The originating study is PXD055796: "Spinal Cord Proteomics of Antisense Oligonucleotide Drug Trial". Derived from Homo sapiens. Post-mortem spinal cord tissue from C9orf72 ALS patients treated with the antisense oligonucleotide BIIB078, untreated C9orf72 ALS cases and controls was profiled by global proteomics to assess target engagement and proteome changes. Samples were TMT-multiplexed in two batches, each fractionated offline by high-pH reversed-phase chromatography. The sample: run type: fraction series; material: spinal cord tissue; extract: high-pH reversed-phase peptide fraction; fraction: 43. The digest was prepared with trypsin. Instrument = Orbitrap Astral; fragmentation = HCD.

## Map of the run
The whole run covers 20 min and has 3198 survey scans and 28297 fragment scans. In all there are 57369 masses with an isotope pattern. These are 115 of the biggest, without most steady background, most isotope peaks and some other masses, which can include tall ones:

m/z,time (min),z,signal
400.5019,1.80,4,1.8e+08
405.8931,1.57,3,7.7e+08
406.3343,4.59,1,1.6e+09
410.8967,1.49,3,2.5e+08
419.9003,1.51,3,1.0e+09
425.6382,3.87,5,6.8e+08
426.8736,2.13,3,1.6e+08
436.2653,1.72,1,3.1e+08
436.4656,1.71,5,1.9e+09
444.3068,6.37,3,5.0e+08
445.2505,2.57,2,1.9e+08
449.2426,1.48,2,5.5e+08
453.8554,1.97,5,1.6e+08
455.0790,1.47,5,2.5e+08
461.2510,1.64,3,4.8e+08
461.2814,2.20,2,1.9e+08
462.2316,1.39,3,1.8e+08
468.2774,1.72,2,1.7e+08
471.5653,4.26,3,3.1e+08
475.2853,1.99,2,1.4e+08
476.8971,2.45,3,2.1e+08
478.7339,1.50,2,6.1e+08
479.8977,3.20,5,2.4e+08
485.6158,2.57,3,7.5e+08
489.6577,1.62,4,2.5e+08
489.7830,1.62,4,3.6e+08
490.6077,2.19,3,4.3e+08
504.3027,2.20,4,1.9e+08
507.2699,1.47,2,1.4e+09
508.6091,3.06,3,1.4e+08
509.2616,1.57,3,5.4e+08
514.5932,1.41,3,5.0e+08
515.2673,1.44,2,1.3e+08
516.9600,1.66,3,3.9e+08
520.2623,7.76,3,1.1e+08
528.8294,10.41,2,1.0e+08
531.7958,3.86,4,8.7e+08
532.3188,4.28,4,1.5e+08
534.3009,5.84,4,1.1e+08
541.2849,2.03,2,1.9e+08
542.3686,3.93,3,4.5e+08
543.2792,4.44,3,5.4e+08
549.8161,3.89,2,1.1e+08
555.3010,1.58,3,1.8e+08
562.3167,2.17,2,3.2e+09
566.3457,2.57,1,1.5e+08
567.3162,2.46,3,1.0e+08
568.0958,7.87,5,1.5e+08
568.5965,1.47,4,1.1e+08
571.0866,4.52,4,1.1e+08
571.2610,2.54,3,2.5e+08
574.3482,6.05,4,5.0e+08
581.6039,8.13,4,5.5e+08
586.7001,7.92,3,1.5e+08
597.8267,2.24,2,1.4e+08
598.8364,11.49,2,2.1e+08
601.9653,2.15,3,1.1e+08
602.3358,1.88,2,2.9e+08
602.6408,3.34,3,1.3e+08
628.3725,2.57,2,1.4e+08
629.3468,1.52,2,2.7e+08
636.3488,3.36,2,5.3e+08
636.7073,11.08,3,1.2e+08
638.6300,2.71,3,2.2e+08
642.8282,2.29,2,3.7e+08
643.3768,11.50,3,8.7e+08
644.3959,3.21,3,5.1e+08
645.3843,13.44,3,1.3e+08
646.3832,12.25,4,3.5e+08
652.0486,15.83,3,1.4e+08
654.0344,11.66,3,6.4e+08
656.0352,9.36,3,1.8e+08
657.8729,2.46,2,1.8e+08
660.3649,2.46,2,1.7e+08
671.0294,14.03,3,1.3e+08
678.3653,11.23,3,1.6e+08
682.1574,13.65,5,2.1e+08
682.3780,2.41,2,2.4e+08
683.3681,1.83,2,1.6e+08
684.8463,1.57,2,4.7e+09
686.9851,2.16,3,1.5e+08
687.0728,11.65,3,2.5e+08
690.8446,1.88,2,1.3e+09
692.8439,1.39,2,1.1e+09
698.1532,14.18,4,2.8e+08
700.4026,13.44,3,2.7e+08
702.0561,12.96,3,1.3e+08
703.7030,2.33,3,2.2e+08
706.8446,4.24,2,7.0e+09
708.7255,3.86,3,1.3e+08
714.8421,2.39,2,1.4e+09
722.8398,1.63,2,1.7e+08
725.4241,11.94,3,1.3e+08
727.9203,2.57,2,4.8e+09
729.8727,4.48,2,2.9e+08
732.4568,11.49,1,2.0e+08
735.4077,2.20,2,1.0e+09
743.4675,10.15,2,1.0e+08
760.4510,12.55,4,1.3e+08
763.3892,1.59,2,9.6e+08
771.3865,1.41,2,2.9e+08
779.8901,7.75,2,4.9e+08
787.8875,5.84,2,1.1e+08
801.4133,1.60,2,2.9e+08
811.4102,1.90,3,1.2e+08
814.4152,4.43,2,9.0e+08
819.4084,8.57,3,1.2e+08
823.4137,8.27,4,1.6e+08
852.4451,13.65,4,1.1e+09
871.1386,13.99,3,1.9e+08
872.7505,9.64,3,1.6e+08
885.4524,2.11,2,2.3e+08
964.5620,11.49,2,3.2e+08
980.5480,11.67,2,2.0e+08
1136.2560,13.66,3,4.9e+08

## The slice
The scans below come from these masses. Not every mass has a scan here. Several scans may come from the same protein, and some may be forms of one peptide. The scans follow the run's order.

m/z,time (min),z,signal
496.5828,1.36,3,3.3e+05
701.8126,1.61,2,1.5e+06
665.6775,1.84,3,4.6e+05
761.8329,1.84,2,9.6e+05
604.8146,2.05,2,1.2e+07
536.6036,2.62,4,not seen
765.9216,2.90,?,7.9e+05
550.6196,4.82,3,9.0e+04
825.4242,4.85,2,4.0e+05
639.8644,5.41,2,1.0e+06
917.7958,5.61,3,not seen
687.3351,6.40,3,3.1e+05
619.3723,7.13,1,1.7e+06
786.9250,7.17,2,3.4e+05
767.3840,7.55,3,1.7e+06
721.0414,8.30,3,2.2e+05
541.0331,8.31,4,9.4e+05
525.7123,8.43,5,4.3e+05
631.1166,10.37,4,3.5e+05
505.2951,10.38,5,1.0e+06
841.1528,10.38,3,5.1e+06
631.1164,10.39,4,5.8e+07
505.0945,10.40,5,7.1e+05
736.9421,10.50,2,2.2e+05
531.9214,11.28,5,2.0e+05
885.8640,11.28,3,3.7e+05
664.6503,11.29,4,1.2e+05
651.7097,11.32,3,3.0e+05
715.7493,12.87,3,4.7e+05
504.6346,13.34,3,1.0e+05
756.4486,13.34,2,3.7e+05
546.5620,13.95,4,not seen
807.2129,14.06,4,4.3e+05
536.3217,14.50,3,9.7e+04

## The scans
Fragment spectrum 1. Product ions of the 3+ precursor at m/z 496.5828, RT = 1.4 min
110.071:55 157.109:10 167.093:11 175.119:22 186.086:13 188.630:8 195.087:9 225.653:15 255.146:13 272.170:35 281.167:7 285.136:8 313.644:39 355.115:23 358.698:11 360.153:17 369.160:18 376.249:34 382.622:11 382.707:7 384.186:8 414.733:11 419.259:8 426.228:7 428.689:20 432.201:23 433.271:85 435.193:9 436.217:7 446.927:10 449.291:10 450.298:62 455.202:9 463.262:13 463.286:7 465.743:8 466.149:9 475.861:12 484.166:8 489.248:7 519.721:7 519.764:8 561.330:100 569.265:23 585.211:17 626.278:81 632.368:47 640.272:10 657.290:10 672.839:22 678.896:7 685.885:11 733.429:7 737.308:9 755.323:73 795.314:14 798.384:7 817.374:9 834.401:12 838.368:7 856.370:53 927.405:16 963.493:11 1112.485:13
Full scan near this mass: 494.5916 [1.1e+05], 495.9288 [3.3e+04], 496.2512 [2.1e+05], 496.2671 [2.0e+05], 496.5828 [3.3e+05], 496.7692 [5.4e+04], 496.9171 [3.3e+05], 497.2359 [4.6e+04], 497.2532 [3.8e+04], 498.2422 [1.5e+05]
Candidate: (+304.21)-AGQATEGHC(+57.02)PR
Probability: 99%
Peak annotations: 561.330 (b3); 433.271 (b2); 626.278 (y5); 755.323 (y6); 110.071 (Imm-H); 856.370 (y7); 632.368 (b4); 313.644 (y5++); 272.170 (y2); 376.249 (b1); 569.265 (y4); 432.201 (y3); 355.115 (internal-GHC(+57.02)); 175.119 (y1); 428.689 (y7++); 369.160 (y6-H2O++); 927.405 (y8); 186.086 (internal-GQ); 255.146 (y2-NH3); 1112.485 (y10); 167.093 (internal-GH-CO); 157.109 (y1-H2O); 737.308 (y6-H2O); 455.202 (y8-H2O++); 195.087 (internal-GH); 285.136 (y4++); 519.764 (b8-H2O++); 519.721 (y9-NH3++)

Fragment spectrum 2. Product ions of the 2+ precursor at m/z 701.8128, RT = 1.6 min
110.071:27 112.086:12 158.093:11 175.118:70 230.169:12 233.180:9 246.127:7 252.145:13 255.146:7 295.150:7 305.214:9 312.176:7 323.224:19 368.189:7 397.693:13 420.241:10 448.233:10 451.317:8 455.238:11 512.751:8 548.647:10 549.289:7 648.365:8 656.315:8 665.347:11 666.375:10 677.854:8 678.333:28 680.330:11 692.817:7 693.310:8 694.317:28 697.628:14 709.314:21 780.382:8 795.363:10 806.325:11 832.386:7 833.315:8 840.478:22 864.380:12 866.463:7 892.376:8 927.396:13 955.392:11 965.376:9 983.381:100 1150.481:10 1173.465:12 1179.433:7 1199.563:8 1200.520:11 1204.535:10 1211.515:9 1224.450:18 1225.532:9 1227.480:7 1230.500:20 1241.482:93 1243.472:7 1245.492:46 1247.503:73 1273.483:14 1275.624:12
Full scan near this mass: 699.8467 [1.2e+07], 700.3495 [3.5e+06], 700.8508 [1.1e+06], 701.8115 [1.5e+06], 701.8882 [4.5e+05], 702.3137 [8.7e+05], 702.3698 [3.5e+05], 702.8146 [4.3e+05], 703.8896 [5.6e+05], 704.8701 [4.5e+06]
Candidate: (+304.21)-DC(+57.02)NTC(+57.02)IC(+57.02)R
Probability: 90%
Peak annotations: 983.381 (y7); 175.118 (y1); 694.317 (b3); 709.314 (y5); 927.396 (a5); 112.086 (Imm-R-NH3); 806.325 (y6-NH3); 955.392 (b5); 158.093 (y1-NH3); 448.233 (y3); 795.363 (b4); 420.241 (b1); 965.376 (y7-H2O); 305.214 (cleaved tag)

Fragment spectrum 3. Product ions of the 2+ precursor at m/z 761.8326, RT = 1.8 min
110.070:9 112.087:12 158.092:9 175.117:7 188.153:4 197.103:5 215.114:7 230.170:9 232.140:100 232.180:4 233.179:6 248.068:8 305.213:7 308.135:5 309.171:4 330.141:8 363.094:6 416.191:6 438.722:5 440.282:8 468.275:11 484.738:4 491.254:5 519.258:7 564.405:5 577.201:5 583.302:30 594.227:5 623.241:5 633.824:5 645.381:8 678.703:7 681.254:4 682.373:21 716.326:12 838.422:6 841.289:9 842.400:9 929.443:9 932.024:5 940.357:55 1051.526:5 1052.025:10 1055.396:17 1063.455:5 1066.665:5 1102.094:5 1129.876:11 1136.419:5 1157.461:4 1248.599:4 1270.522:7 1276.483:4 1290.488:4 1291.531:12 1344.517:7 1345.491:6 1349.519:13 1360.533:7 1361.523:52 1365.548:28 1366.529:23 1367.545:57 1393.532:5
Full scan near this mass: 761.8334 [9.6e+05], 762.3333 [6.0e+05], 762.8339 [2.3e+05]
Candidate: (+304.21)-YDVC(+57.02)SC(+57.02)SDGR
Probability: 99%
Peak annotations: 232.140 (y2); 940.357 (y8); 583.302 (b2); 682.373 (b3); 1055.396 (y9); 1291.531 (b8); 112.087 (Imm-R-NH3); 468.275 (b1); 158.092 (y1-NH3); 842.400 (b4); 929.443 (b5); 841.289 (y7); 248.068 (internal-C(+57.02)S); 330.141 (y3-NH3); 440.282 (a1); 305.213 (cleaved tag); 175.117 (y1); 215.114 (y2-NH3); 416.191 (y4-H2O); 363.094 (internal-C(+57.02)SD); 594.227 (y5); 577.201 (y5-NH3); 681.254 (y6)

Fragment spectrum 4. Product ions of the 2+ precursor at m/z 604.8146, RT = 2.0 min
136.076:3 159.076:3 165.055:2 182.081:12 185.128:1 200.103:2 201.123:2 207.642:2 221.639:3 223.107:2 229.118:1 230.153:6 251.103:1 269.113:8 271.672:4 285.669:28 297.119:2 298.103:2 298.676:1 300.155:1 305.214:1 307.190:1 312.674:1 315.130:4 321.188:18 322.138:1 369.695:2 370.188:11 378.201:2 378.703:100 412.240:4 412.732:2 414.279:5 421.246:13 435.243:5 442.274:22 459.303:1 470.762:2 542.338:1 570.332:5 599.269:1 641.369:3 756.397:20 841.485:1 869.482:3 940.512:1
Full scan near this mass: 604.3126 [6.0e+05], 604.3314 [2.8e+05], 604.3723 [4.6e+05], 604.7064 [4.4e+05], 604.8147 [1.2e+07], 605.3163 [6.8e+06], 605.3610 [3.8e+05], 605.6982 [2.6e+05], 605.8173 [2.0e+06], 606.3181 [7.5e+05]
Candidate: (+304.21)-HQADIASY
Probability: 99%
Peak annotations: 378.703 (b4++); 442.274 (b1); 756.397 (b4); 182.081 (y1); 370.188 (b4-NH3++); 269.113 (y2); 435.243 (b5++); 570.332 (b2); 414.279 (a1); 315.130 (internal-QAD); 136.076 (Imm-Y); 641.369 (b3); 869.482 (b5); 159.076 (internal-AS); 470.762 (b6++); 369.695 (b4-H2O++); 200.103 (internal-QA); 201.123 (internal-DI-CO); 229.118 (internal-DI); 300.155 (internal-ADI); 251.103 (y2-H2O); 305.214 (cleaved tag); 841.485 (a5); 185.128 (internal-IA); 322.138 (y3-H2O); 940.512 (b6); 542.338 (a2)

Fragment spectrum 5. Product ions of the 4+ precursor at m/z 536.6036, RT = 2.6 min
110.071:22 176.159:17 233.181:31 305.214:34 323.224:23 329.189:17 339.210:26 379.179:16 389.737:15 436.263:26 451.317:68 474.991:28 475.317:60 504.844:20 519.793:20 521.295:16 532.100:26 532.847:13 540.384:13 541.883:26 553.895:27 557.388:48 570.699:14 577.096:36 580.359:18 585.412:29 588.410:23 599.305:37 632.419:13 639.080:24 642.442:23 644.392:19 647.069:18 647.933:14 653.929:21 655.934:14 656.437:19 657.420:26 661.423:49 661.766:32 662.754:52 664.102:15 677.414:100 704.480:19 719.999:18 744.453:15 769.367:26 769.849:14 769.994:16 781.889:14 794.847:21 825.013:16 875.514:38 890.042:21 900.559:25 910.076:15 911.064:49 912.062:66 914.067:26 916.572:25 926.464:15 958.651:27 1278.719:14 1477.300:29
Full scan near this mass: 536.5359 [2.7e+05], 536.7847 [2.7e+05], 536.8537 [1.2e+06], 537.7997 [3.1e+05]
Candidate: (+304.21)-K(+304.21)K(+304.21)VPTPEK(+304.21)
Probability: 99%
Peak annotations: 677.414 (y3); 451.317 (y1); 875.514 (y5); 305.214 (cleaved tag); 585.412 (b2++); 532.100 (p-H2O++++); 339.210 (y3++); 580.359 (y2); 389.737 (y4++)

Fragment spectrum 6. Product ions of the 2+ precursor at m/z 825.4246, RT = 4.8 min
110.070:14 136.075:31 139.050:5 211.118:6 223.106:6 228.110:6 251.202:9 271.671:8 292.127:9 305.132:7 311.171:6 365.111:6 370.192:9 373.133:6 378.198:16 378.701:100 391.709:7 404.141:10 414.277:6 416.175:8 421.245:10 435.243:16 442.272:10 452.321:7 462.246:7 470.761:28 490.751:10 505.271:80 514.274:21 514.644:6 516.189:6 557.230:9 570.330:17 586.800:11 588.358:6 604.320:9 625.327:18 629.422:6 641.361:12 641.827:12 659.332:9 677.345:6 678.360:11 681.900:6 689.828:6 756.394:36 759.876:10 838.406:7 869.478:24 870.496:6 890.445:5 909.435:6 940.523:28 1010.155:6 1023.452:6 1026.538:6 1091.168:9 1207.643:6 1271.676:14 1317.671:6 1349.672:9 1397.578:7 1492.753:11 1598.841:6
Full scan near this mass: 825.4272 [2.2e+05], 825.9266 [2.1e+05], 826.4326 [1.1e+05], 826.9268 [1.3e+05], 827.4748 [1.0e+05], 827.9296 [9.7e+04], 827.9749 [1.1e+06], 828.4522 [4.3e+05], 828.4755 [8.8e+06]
Against scan 4, the neutral mass is about 441.22 Da heavier. Shared peaks include that scan's b1, b2, b3, b4, b5 and b6++.
Candidate: (+304.21)-HQADIASYQEAI
Probability: 99%
Peak annotations: 505.271 (b7-H2O++); 756.394 (b4); 136.075 (Imm-Y); 470.761 (b6++); 869.478 (b5); 514.274 (b7++); 570.330 (b2); 110.070 (Imm-H); 641.361 (b3); 586.800 (b8-H2O++); 759.876 (b11++); 442.272 (b1); 292.127 (internal-YQ); 462.246 (b6-NH3++); 414.277 (a1)

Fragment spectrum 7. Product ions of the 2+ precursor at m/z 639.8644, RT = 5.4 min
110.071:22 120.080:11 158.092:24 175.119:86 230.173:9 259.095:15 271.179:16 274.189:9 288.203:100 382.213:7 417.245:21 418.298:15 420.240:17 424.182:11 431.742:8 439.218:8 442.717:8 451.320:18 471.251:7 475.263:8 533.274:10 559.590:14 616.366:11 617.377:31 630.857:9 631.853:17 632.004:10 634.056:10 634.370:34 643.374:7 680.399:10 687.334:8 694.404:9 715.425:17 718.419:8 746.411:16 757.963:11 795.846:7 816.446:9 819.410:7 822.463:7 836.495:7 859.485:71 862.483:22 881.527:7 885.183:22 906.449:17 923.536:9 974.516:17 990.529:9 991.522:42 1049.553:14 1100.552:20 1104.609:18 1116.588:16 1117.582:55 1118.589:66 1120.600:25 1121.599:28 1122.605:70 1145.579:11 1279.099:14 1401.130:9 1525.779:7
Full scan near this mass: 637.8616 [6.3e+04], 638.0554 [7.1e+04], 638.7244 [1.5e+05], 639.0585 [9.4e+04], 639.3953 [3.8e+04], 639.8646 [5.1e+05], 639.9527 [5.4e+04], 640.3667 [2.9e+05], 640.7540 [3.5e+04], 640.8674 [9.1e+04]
Candidate: (+304.21)-DLTVEELR
Probability: 99%
Peak annotations: 288.203 (y2); 175.119 (y1); 859.485 (y7); 991.522 (b6); 634.370 (b3); 158.092 (y1-NH3); 862.483 (b5); 417.245 (y3); 1104.609 (b7); 420.240 (b1); 715.425 (b4-H2O); 746.411 (y6); 271.179 (y2-NH3); 616.366 (b3-H2O); 630.857 (p-H2O++)

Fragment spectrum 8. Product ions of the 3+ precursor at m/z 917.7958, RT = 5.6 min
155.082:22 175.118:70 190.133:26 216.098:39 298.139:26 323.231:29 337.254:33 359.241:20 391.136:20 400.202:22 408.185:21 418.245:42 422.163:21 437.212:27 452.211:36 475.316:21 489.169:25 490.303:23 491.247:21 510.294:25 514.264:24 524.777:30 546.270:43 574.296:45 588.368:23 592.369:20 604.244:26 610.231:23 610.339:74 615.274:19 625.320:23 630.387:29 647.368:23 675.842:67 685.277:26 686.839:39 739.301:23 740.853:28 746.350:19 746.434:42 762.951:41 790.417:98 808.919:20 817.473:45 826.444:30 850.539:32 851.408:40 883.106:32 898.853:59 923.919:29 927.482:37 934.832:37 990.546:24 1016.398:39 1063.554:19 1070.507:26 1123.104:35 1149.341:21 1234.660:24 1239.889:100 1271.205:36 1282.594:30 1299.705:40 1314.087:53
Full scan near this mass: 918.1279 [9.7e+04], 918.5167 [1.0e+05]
Candidate: (+304.21)-VQDVANNTNEEAGDGTTTATVLAR
Probability: 80%
Peak annotations: 175.118 (y1); 817.473 (b5); 746.434 (b4); 630.387 (y6); 990.546 (y10); 647.368 (b3); 359.241 (y3)

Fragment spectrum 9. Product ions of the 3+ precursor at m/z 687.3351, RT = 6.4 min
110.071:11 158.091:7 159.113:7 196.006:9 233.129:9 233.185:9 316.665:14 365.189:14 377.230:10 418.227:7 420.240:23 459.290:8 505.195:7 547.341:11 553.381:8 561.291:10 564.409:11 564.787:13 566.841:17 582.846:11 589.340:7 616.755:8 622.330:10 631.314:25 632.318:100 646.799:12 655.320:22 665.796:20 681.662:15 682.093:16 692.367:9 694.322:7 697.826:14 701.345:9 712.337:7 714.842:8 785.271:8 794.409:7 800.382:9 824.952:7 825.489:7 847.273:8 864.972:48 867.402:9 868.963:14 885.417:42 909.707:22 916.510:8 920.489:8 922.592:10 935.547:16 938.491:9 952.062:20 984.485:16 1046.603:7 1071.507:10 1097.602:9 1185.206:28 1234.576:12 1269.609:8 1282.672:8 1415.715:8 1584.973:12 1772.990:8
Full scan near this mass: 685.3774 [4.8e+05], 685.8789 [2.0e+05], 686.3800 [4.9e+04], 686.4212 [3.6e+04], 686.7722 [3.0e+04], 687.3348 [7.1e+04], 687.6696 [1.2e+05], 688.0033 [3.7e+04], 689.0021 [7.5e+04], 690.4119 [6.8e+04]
Candidate: (+304.21)-DPDPPYSVETPYGYR
Probability: 99%
Peak annotations: 632.318 (b3); 885.417 (y7); 420.240 (b1); 655.320 (y5); 984.485 (y8); 681.662 (p-NH3+++); 1234.576 (y10); 1071.507 (y9); 867.402 (y7-H2O); 714.842 (y12++); 158.091 (y1-NH3)

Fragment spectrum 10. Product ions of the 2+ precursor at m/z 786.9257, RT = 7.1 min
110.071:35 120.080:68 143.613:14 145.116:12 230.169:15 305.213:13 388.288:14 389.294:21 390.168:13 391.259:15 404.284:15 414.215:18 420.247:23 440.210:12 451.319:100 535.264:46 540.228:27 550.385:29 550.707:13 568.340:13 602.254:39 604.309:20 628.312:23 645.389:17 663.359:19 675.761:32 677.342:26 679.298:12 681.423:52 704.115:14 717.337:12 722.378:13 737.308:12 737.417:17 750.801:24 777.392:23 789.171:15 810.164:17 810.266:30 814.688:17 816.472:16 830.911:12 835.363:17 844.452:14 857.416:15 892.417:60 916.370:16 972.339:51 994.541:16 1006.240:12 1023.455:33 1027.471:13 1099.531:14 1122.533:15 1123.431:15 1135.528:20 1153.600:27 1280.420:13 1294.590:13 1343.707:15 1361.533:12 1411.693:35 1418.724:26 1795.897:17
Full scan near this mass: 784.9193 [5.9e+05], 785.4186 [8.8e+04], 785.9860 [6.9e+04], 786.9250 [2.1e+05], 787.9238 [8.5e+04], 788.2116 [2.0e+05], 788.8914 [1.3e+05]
Candidate: (+304.21)-DDIEN(+0.98)MVK(+304.21)
Probability: 99%
Peak annotations: 451.319 (y1); 892.417 (b5); 681.423 (y3); 535.264 (b2); 1023.455 (b6); 550.385 (y2); 1153.600 (y7); 777.392 (b4); 1122.533 (b7); 305.213 (cleaved tag)

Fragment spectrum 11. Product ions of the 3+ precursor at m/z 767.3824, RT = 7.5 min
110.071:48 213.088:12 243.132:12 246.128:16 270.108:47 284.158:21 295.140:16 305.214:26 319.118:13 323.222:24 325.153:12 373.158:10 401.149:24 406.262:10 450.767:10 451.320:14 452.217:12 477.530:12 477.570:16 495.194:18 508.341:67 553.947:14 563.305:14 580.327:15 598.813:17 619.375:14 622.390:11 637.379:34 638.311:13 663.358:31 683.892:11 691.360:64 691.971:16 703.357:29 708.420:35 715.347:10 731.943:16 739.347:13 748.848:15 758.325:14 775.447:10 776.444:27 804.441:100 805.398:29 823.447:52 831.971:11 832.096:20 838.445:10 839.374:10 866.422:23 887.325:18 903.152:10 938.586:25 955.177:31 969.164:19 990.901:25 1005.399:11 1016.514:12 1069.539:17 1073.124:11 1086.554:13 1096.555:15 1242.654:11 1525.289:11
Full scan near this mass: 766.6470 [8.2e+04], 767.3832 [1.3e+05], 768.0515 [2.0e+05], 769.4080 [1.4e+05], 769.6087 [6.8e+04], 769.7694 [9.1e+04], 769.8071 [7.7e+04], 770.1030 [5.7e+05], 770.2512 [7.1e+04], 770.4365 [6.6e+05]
Candidate: (+304.21)-EEQIPDGMC(+57.02)IDAEGK(+304.21)
Probability: 99%
Peak annotations: 804.441 (b4); 508.341 (y2); 691.360 (b3); 823.447 (y5); 270.108 (internal-PDG); 708.420 (y4); 637.379 (y3); 663.358 (a3); 805.398 (y12++); 776.444 (a4); 305.214 (cleaved tag); 401.149 (internal-PDGM); 1096.555 (y7); 748.848 (y11++); 563.305 (b2); 619.375 (y3-H2O); 451.320 (y1); 1016.514 (b6); 406.262 (a1)

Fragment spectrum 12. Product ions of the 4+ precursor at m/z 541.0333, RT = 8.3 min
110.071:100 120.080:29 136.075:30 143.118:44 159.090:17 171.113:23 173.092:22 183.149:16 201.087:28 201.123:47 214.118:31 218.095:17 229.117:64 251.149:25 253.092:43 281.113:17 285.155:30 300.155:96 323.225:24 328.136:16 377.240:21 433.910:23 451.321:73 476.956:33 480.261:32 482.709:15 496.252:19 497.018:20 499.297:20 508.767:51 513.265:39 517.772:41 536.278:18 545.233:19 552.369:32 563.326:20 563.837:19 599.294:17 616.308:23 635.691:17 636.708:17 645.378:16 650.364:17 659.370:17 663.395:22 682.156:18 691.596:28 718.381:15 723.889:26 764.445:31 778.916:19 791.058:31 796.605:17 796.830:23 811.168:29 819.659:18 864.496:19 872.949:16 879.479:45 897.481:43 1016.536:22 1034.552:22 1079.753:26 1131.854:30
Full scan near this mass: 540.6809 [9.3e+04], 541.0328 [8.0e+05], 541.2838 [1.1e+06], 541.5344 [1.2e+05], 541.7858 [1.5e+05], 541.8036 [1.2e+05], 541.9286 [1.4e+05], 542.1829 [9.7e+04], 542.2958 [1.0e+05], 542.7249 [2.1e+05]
Candidate: VEAVNMAEGIIHDTETK(+304.21)
Probability: 99%
Peak annotations: 110.071 (Imm-H); 300.155 (b3); 451.321 (y1); 229.117 (b2); 508.767 (y6-H2O++); 201.123 (a2); 879.479 (y5-H2O); 143.118 (internal-AV-CO); 253.092 (internal-HD); 897.481 (y5); 517.772 (y6++); 513.265 (b5); 552.369 (y2); 764.445 (y4-H2O); 214.118 (internal-VN); 285.155 (internal-AVN); 201.087 (internal-EA); 723.889 (y10++); 251.149 (internal-IH); 171.113 (internal-AV); 663.395 (y3-H2O); 1016.536 (y6-H2O); 173.092 (internal-EA-CO); 1034.552 (y6); 650.364 (y9-H2O++); 659.370 (y9++); 872.949 (y13-H2O++)

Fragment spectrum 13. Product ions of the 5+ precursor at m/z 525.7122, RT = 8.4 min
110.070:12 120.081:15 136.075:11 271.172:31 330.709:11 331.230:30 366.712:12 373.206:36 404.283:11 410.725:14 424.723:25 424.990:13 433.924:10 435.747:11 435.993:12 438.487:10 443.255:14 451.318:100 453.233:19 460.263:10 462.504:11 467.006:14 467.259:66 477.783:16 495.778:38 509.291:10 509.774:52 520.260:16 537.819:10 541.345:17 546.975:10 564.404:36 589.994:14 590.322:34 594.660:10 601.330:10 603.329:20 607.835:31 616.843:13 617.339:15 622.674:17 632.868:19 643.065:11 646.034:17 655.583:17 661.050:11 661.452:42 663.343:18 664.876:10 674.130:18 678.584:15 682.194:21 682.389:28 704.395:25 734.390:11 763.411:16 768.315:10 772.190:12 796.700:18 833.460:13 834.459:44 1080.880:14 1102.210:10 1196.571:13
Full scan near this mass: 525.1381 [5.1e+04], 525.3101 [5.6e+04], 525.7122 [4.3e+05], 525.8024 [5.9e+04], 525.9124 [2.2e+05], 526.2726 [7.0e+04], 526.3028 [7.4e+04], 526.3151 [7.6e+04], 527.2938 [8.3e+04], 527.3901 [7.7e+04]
Candidate: (+304.21)-VHFC(+57.02)GLLTLHREPVPLK(+304.21)
Probability: 99%
Peak annotations: 451.318 (y1); 509.774 (b6++); 661.452 (y3); 564.404 (y2); 271.172 (b2++); 607.835 (b8-H2O++); 331.230 (y3++); 424.723 (b4++); 453.233 (b5++); 541.345 (b2); 520.260 (internal-HREP); 617.339 (b8++ isotope); 120.081 (Imm-F); 589.994 (b12+++); 616.843 (b8++); 110.070 (Imm-H); 404.283 (b1); 546.975 (b11+++)

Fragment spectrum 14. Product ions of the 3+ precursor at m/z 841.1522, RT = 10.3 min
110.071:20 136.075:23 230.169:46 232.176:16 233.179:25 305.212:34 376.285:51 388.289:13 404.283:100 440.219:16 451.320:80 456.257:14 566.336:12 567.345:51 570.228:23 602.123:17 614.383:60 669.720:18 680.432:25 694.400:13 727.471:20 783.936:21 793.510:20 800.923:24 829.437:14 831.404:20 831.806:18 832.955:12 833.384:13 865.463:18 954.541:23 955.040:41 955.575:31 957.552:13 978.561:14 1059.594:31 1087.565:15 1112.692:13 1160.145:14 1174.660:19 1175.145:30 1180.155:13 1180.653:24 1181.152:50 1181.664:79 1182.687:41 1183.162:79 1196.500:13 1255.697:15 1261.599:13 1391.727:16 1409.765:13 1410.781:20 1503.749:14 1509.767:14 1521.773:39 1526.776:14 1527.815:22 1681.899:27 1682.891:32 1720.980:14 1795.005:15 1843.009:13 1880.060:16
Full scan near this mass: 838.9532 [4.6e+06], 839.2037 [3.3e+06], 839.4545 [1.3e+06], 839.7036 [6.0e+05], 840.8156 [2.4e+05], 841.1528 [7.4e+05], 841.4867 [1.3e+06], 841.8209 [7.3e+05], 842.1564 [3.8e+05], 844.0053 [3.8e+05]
Candidate: (+304.21)-VYLLYRPGHYDILYK(+304.21)
Probability: 99%
Peak annotations: 404.283 (b1); 451.320 (y1); 614.383 (y2); 567.345 (b2); 376.285 (a1); 955.040 (b13++ isotope); 305.212 (cleaved tag); 1682.891 (b11 isotope); 1059.594 (y14++); 955.575 (y5); 1681.899 (b11); 680.432 (b3); 570.228 (internal-PGHYD); 136.075 (Imm-Y); 954.541 (b13++); 783.936 (b10++); 793.510 (b4); 727.471 (y3); 110.071 (Imm-H); 1255.697 (y7); 1795.005 (b12); 1409.765 (y9); 1112.692 (b6); 832.955 (b11-NH3++)

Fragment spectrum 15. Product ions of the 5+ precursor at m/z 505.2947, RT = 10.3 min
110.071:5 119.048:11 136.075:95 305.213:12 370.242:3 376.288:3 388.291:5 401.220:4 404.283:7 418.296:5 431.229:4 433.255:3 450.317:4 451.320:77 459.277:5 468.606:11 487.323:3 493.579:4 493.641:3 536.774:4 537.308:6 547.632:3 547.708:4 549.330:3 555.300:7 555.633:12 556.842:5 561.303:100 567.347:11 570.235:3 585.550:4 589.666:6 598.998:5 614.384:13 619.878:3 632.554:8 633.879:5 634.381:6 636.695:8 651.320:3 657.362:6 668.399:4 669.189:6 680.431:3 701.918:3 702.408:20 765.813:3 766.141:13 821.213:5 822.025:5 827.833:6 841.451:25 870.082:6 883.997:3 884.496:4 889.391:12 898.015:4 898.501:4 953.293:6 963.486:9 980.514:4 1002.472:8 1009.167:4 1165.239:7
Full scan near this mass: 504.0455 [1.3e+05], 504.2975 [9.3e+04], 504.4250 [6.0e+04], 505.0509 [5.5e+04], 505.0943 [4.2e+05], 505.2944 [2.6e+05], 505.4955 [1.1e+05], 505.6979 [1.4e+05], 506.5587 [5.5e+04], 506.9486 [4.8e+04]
Candidate: (+304.21)-VYLLYRPGHYDILYK(+304.21) selected as M+1
Probability: 99%
Peak annotations: 561.303 (b11+++); 136.075 (Imm-Y); 451.320 (y1); 841.451 (b11++); 702.408 (b9++); 614.384 (y2); 305.213 (cleaved tag); 468.606 (b9+++); 567.347 (b2); 636.695 (b13+++); 404.283 (b1); 634.381 (b8++ isotope); 110.071 (Imm-H); 633.879 (b8++); 598.998 (b12+++); 556.842 (b6++); 433.255 (internal-LYR); 376.288 (a1); 680.431 (b3); 549.330 (b2-H2O)

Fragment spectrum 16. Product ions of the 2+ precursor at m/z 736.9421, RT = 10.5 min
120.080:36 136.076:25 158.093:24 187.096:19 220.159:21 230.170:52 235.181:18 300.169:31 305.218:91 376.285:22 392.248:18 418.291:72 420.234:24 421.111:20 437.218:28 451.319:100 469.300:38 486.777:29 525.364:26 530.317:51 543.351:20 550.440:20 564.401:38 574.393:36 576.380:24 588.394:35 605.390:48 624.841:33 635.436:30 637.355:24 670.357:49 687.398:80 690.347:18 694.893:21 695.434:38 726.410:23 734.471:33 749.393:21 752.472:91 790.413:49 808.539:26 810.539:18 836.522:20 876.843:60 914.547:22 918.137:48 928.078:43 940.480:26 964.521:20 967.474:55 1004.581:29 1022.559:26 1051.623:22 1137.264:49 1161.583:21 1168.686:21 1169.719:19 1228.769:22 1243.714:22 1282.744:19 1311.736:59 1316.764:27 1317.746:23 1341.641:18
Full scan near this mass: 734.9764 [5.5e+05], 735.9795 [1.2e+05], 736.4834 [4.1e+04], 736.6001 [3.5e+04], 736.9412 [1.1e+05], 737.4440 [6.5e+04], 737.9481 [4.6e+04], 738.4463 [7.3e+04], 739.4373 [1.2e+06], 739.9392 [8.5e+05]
Candidate: (+304.21)-SSWLMLK(+304.21)
Probability: 85%
Peak annotations: 451.319 (y1); 564.401 (y2); 695.434 (y3); 808.539 (y4); 1022.559 (b6); 637.355 (a3); 392.248 (b1)

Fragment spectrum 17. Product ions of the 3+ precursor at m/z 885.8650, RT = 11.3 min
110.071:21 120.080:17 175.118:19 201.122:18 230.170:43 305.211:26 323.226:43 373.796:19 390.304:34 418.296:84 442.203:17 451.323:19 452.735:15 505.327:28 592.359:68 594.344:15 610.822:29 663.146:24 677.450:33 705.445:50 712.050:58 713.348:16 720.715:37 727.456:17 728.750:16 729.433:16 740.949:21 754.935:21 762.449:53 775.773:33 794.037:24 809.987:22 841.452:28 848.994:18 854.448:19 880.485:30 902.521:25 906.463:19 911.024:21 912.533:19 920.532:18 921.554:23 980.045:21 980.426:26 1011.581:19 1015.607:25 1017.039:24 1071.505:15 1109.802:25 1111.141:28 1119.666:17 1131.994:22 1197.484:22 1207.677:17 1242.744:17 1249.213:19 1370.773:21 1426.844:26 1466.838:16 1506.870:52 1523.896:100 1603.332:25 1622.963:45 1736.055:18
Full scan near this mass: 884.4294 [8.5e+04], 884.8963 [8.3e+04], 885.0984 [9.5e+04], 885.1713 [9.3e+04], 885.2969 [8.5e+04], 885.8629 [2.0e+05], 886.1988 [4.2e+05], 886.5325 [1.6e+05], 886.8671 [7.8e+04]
Candidate: (+304.21)-ISSIQSIVPALEIANAHRK(+304.21)
Probability: 99%
Peak annotations: 1523.896 (y11); 418.296 (b1); 592.359 (b3); 762.449 (y11++); 1506.870 (y11-NH3); 705.445 (b4); 1622.963 (y12); 390.304 (a1); 677.450 (a4); 505.327 (b2); 1111.141 (y18-NH3++); 1426.844 (y10); 305.211 (cleaved tag); 902.521 (b6-H2O); 1015.607 (b7-H2O); 110.071 (Imm-H); 451.323 (y1); 912.533 (y5-NH3); 920.532 (b6); 201.122 (internal-SI); 1736.055 (y13); 1242.744 (y8); 1119.666 (y18++); 727.456 (y3-NH3)

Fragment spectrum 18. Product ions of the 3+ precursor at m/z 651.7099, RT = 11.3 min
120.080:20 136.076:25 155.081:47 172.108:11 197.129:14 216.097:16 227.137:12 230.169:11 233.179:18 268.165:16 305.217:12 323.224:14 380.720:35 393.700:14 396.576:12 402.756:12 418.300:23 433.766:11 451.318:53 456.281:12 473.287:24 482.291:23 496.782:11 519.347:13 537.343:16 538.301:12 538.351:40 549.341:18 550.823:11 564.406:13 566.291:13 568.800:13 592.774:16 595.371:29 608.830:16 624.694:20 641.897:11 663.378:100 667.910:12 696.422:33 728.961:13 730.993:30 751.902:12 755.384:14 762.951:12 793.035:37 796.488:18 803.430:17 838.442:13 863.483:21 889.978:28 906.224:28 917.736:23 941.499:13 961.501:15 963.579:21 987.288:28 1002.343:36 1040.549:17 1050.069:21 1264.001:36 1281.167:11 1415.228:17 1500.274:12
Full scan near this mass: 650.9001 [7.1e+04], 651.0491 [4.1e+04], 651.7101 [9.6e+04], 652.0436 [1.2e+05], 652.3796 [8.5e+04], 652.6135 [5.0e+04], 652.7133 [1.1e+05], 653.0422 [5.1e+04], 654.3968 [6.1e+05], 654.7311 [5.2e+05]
Candidate: (+304.21)-LMNPMVPGLTGSK(+304.21)
Probability: 99%
Peak annotations: 663.378 (b3); 451.318 (y1); 538.351 (y2); 696.422 (y4); 595.371 (y3); 473.287 (y7-H2O++); 482.291 (y7++); 418.300 (b1); 963.579 (y7); 549.341 (b2); 268.165 (internal-PGL); 433.766 (y6++)

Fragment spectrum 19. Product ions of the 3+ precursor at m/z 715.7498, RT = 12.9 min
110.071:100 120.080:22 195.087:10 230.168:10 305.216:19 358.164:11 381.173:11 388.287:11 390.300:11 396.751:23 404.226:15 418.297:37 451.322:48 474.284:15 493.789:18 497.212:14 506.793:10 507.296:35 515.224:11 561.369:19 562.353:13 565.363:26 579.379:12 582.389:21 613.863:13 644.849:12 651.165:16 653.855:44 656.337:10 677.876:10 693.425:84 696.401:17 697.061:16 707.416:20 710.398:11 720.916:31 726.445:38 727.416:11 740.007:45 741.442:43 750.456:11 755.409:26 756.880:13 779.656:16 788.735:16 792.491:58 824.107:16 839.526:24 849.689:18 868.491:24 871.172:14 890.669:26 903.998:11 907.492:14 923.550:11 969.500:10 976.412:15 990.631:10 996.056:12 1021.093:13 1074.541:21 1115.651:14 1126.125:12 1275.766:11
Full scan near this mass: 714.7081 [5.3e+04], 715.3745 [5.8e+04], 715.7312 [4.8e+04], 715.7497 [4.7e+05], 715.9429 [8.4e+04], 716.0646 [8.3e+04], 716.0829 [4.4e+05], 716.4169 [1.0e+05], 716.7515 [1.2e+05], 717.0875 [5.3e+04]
Candidate: (+304.21)-LFQVHTFEIFQK(+304.21)
Probability: 99%
Peak annotations: 110.071 (Imm-H); 693.425 (b3); 792.491 (b4); 451.322 (y1); 653.855 (b8++); 726.445 (y3); 418.297 (b1); 507.296 (b6-NH3++); 565.363 (b2); 839.526 (y4); 120.080 (Imm-F); 561.369 (y2-H2O); 305.216 (cleaved tag); 1115.651 (y6); 562.353 (y2-NH3); 579.379 (y2); 644.849 (b8-H2O++); 515.224 (internal-HTFE); 710.398 (b9++); 390.300 (a1); 506.793 (b6-H2O++)

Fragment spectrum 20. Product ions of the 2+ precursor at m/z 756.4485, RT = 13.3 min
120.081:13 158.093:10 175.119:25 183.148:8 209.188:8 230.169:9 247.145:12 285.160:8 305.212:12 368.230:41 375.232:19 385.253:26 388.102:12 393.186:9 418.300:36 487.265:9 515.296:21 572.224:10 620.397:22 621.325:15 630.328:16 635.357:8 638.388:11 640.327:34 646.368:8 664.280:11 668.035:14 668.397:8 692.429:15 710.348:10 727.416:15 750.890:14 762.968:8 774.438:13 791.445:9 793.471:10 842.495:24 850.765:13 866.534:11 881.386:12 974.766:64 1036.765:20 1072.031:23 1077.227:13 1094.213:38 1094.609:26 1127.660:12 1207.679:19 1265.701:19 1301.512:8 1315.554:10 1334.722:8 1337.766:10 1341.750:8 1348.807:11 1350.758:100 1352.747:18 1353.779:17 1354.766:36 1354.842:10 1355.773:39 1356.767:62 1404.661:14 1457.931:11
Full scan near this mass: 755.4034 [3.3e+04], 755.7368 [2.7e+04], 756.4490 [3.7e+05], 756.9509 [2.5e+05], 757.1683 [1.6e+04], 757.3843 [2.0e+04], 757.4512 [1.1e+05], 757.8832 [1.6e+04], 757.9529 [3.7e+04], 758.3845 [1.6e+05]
Candidate: (+304.21)-LTTFVNFPLR
Probability: 98%
Peak annotations: 368.230 (y3-NH3); 418.300 (b1); 1094.609 (y9); 385.253 (y3); 175.119 (y1); 620.397 (b3); 515.296 (y4-NH3); 1207.679 (b8-NH3); 120.081 (Imm-F); 1127.660 (b7); 866.534 (b5); 158.093 (y1-NH3); 1337.766 (b9); 646.368 (y5)

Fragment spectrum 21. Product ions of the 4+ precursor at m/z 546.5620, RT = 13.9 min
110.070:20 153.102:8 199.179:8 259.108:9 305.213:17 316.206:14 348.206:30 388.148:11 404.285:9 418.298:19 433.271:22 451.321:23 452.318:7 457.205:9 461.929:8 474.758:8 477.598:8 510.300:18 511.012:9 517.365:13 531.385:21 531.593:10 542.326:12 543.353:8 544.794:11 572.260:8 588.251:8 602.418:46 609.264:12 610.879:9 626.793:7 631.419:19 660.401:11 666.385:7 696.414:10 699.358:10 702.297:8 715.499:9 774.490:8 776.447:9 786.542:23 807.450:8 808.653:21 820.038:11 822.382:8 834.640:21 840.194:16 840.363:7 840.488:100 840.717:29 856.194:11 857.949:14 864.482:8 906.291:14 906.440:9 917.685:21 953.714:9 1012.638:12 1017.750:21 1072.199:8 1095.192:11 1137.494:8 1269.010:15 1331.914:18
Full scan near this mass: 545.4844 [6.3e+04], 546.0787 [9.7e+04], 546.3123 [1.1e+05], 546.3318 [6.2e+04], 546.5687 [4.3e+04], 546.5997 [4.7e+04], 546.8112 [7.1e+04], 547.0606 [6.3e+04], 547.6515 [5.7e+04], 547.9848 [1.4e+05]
Candidate: unassigned

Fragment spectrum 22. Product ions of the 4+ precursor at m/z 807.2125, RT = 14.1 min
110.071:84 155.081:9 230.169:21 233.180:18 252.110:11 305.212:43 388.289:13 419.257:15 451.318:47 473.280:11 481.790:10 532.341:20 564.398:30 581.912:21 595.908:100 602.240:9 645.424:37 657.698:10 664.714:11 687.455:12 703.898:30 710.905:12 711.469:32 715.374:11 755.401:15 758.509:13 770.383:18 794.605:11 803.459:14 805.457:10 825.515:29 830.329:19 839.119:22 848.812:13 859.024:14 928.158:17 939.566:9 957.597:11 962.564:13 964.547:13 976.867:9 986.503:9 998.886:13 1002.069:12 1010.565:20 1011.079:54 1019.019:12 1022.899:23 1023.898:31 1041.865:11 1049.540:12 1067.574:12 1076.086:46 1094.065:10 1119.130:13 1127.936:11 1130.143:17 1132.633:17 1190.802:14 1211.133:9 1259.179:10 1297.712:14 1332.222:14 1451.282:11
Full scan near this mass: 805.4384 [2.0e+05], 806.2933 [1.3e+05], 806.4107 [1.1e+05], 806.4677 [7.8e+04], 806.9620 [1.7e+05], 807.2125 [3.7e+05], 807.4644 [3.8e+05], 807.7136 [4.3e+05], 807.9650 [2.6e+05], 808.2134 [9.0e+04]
Candidate: (+304.21)-NLILK(+304.21)PGGSLDGMDMLHNFLK(+304.21)
Probability: 99%
Peak annotations: 595.908 (b5++); 110.071 (Imm-H); 451.318 (y1); 1076.086 (b15++); 305.212 (cleaved tag); 645.424 (b3); 711.469 (y3); 564.398 (y2); 825.515 (y4); 839.119 (b18+++); 532.341 (b2); 1010.565 (b14++); 1132.633 (b16++); 755.401 (y10++); 419.257 (b1); 859.024 (b11++); 1190.802 (b5); 962.564 (y5); 758.509 (b4); 1002.069 (b14-NH3++); 1067.574 (b15-NH3++); 252.110 (internal-HN); 473.280 (y5-NH3++); 481.790 (y5++); 155.081 (internal-PG)

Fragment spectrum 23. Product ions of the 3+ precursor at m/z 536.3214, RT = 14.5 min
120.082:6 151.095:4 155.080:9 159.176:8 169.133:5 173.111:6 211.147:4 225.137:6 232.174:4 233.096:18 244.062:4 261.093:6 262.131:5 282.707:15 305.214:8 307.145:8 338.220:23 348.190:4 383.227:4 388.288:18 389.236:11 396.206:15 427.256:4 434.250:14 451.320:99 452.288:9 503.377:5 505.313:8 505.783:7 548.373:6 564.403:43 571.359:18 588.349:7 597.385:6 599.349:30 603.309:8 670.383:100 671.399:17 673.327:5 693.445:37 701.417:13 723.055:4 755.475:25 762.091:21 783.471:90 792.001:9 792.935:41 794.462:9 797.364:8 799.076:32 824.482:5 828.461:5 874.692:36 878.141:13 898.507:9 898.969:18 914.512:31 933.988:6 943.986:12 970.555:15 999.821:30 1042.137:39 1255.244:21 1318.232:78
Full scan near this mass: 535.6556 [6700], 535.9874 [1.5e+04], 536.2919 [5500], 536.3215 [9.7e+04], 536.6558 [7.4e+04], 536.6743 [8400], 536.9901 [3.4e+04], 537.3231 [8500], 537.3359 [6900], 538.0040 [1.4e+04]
Candidate: (+304.21)-FFALMEIK(+304.21)
Probability: 95%
Peak annotations: 670.383 (b3); 451.320 (y1); 783.471 (b4); 564.403 (y2); 693.445 (y3); 914.512 (b5); 599.349 (b2); 755.475 (a4); 338.220 (y3-H2O++); 571.359 (a2); 282.707 (y2++); 452.288 (b1); 305.214 (cleaved tag); 120.082 (Imm-F); 824.482 (y4)

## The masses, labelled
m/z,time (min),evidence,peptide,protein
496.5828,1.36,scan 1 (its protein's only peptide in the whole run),(+304.21)-AGQATEGHC(+57.02)PR,EEFSEC (rests on one peptide)
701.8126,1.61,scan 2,(+304.21)-DC(+57.02)NTC(+57.02)IC(+57.02)R,VWF
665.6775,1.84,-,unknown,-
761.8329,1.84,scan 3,(+304.21)-YDVC(+57.02)SC(+57.02)SDGR,VWF
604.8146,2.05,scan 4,(+304.21)-HQADIASY,NEFH
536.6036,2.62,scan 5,(+304.21)-K(+304.21)K(+304.21)VPTPEK(+304.21),NEFH
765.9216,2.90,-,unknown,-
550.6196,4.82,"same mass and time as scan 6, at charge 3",(+304.21)-HQADIASYQEAI,NEFH
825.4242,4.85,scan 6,(+304.21)-HQADIASYQEAI,NEFH
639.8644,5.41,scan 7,(+304.21)-DLTVEELR,UEVLD
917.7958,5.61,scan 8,(+304.21)-VQDVANNTNEEAGDGTTTATVLAR (uncertain),"HSPD1, if the peptide is right"
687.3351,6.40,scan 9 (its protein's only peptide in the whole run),(+304.21)-DPDPPYSVETPYGYR,KANK2 (rests on one peptide)
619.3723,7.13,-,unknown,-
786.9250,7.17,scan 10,(+304.21)-DDIEN(+0.98)MVK(+304.21),HSPA9
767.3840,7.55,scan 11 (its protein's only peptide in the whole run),(+304.21)-EEQIPDGMC(+57.02)IDAEGK(+304.21),RGN (rests on one peptide)
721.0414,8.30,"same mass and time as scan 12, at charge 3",VEAVNMAEGIIHDTETK(+304.21),HSPA9
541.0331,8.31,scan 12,VEAVNMAEGIIHDTETK(+304.21),HSPA9
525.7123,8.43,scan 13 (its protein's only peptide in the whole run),(+304.21)-VHFC(+57.02)GLLTLHREPVPLK(+304.21),VWA5A (rests on one peptide)
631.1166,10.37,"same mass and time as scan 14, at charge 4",(+304.21)-VYLLYRPGHYDILYK(+304.21),OTUB1
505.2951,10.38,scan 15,(+304.21)-VYLLYRPGHYDILYK(+304.21) selected as M+1,OTUB1
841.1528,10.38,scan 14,(+304.21)-VYLLYRPGHYDILYK(+304.21),OTUB1
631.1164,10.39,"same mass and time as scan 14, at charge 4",(+304.21)-VYLLYRPGHYDILYK(+304.21),OTUB1
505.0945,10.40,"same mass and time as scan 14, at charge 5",(+304.21)-VYLLYRPGHYDILYK(+304.21),OTUB1
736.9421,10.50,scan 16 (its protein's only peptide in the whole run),(+304.21)-SSWLMLK(+304.21),ABLIM2 (rests on one peptide)
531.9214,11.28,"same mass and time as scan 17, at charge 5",(+304.21)-ISSIQSIVPALEIANAHRK(+304.21),HSPD1
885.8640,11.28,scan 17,(+304.21)-ISSIQSIVPALEIANAHRK(+304.21),HSPD1
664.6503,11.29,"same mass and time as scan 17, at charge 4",(+304.21)-ISSIQSIVPALEIANAHRK(+304.21),HSPD1
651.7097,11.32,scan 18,(+304.21)-LMNPMVPGLTGSK(+304.21),YARS1
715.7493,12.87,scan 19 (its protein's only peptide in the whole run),(+304.21)-LFQVHTFEIFQK(+304.21),TMCO3 (rests on one peptide)
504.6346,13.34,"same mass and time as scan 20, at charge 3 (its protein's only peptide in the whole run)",(+304.21)-LTTFVNFPLR,USP2 (rests on one peptide)
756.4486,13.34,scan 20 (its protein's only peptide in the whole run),(+304.21)-LTTFVNFPLR,USP2 (rests on one peptide)
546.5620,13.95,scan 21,unknown,-
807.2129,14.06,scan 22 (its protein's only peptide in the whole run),(+304.21)-NLILK(+304.21)PGGSLDGMDMLHNFLK(+304.21),NLN (rests on one peptide)
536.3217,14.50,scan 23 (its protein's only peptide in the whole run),(+304.21)-FFALMEIK(+304.21),CYP7B1 (rests on one peptide)

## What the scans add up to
- Scans 2 and 3: 2 peptides of von Willebrand factor (VWF, P04275). These scans cover residues 366-373 and 610-619 of its 2813 residues.
- Scans 4, 5 and 6: 3 peptides of Neurofilament heavy polypeptide (NEFH, P12036). These scans cover residues 353-364 and 901-908 of its 1020 residues.
- Scans 10 and 12: 2 peptides of Stress-70 protein, mitochondrial (HSPA9, P38646). These scans cover residues 556-563 and 579-595 of its 679 residues.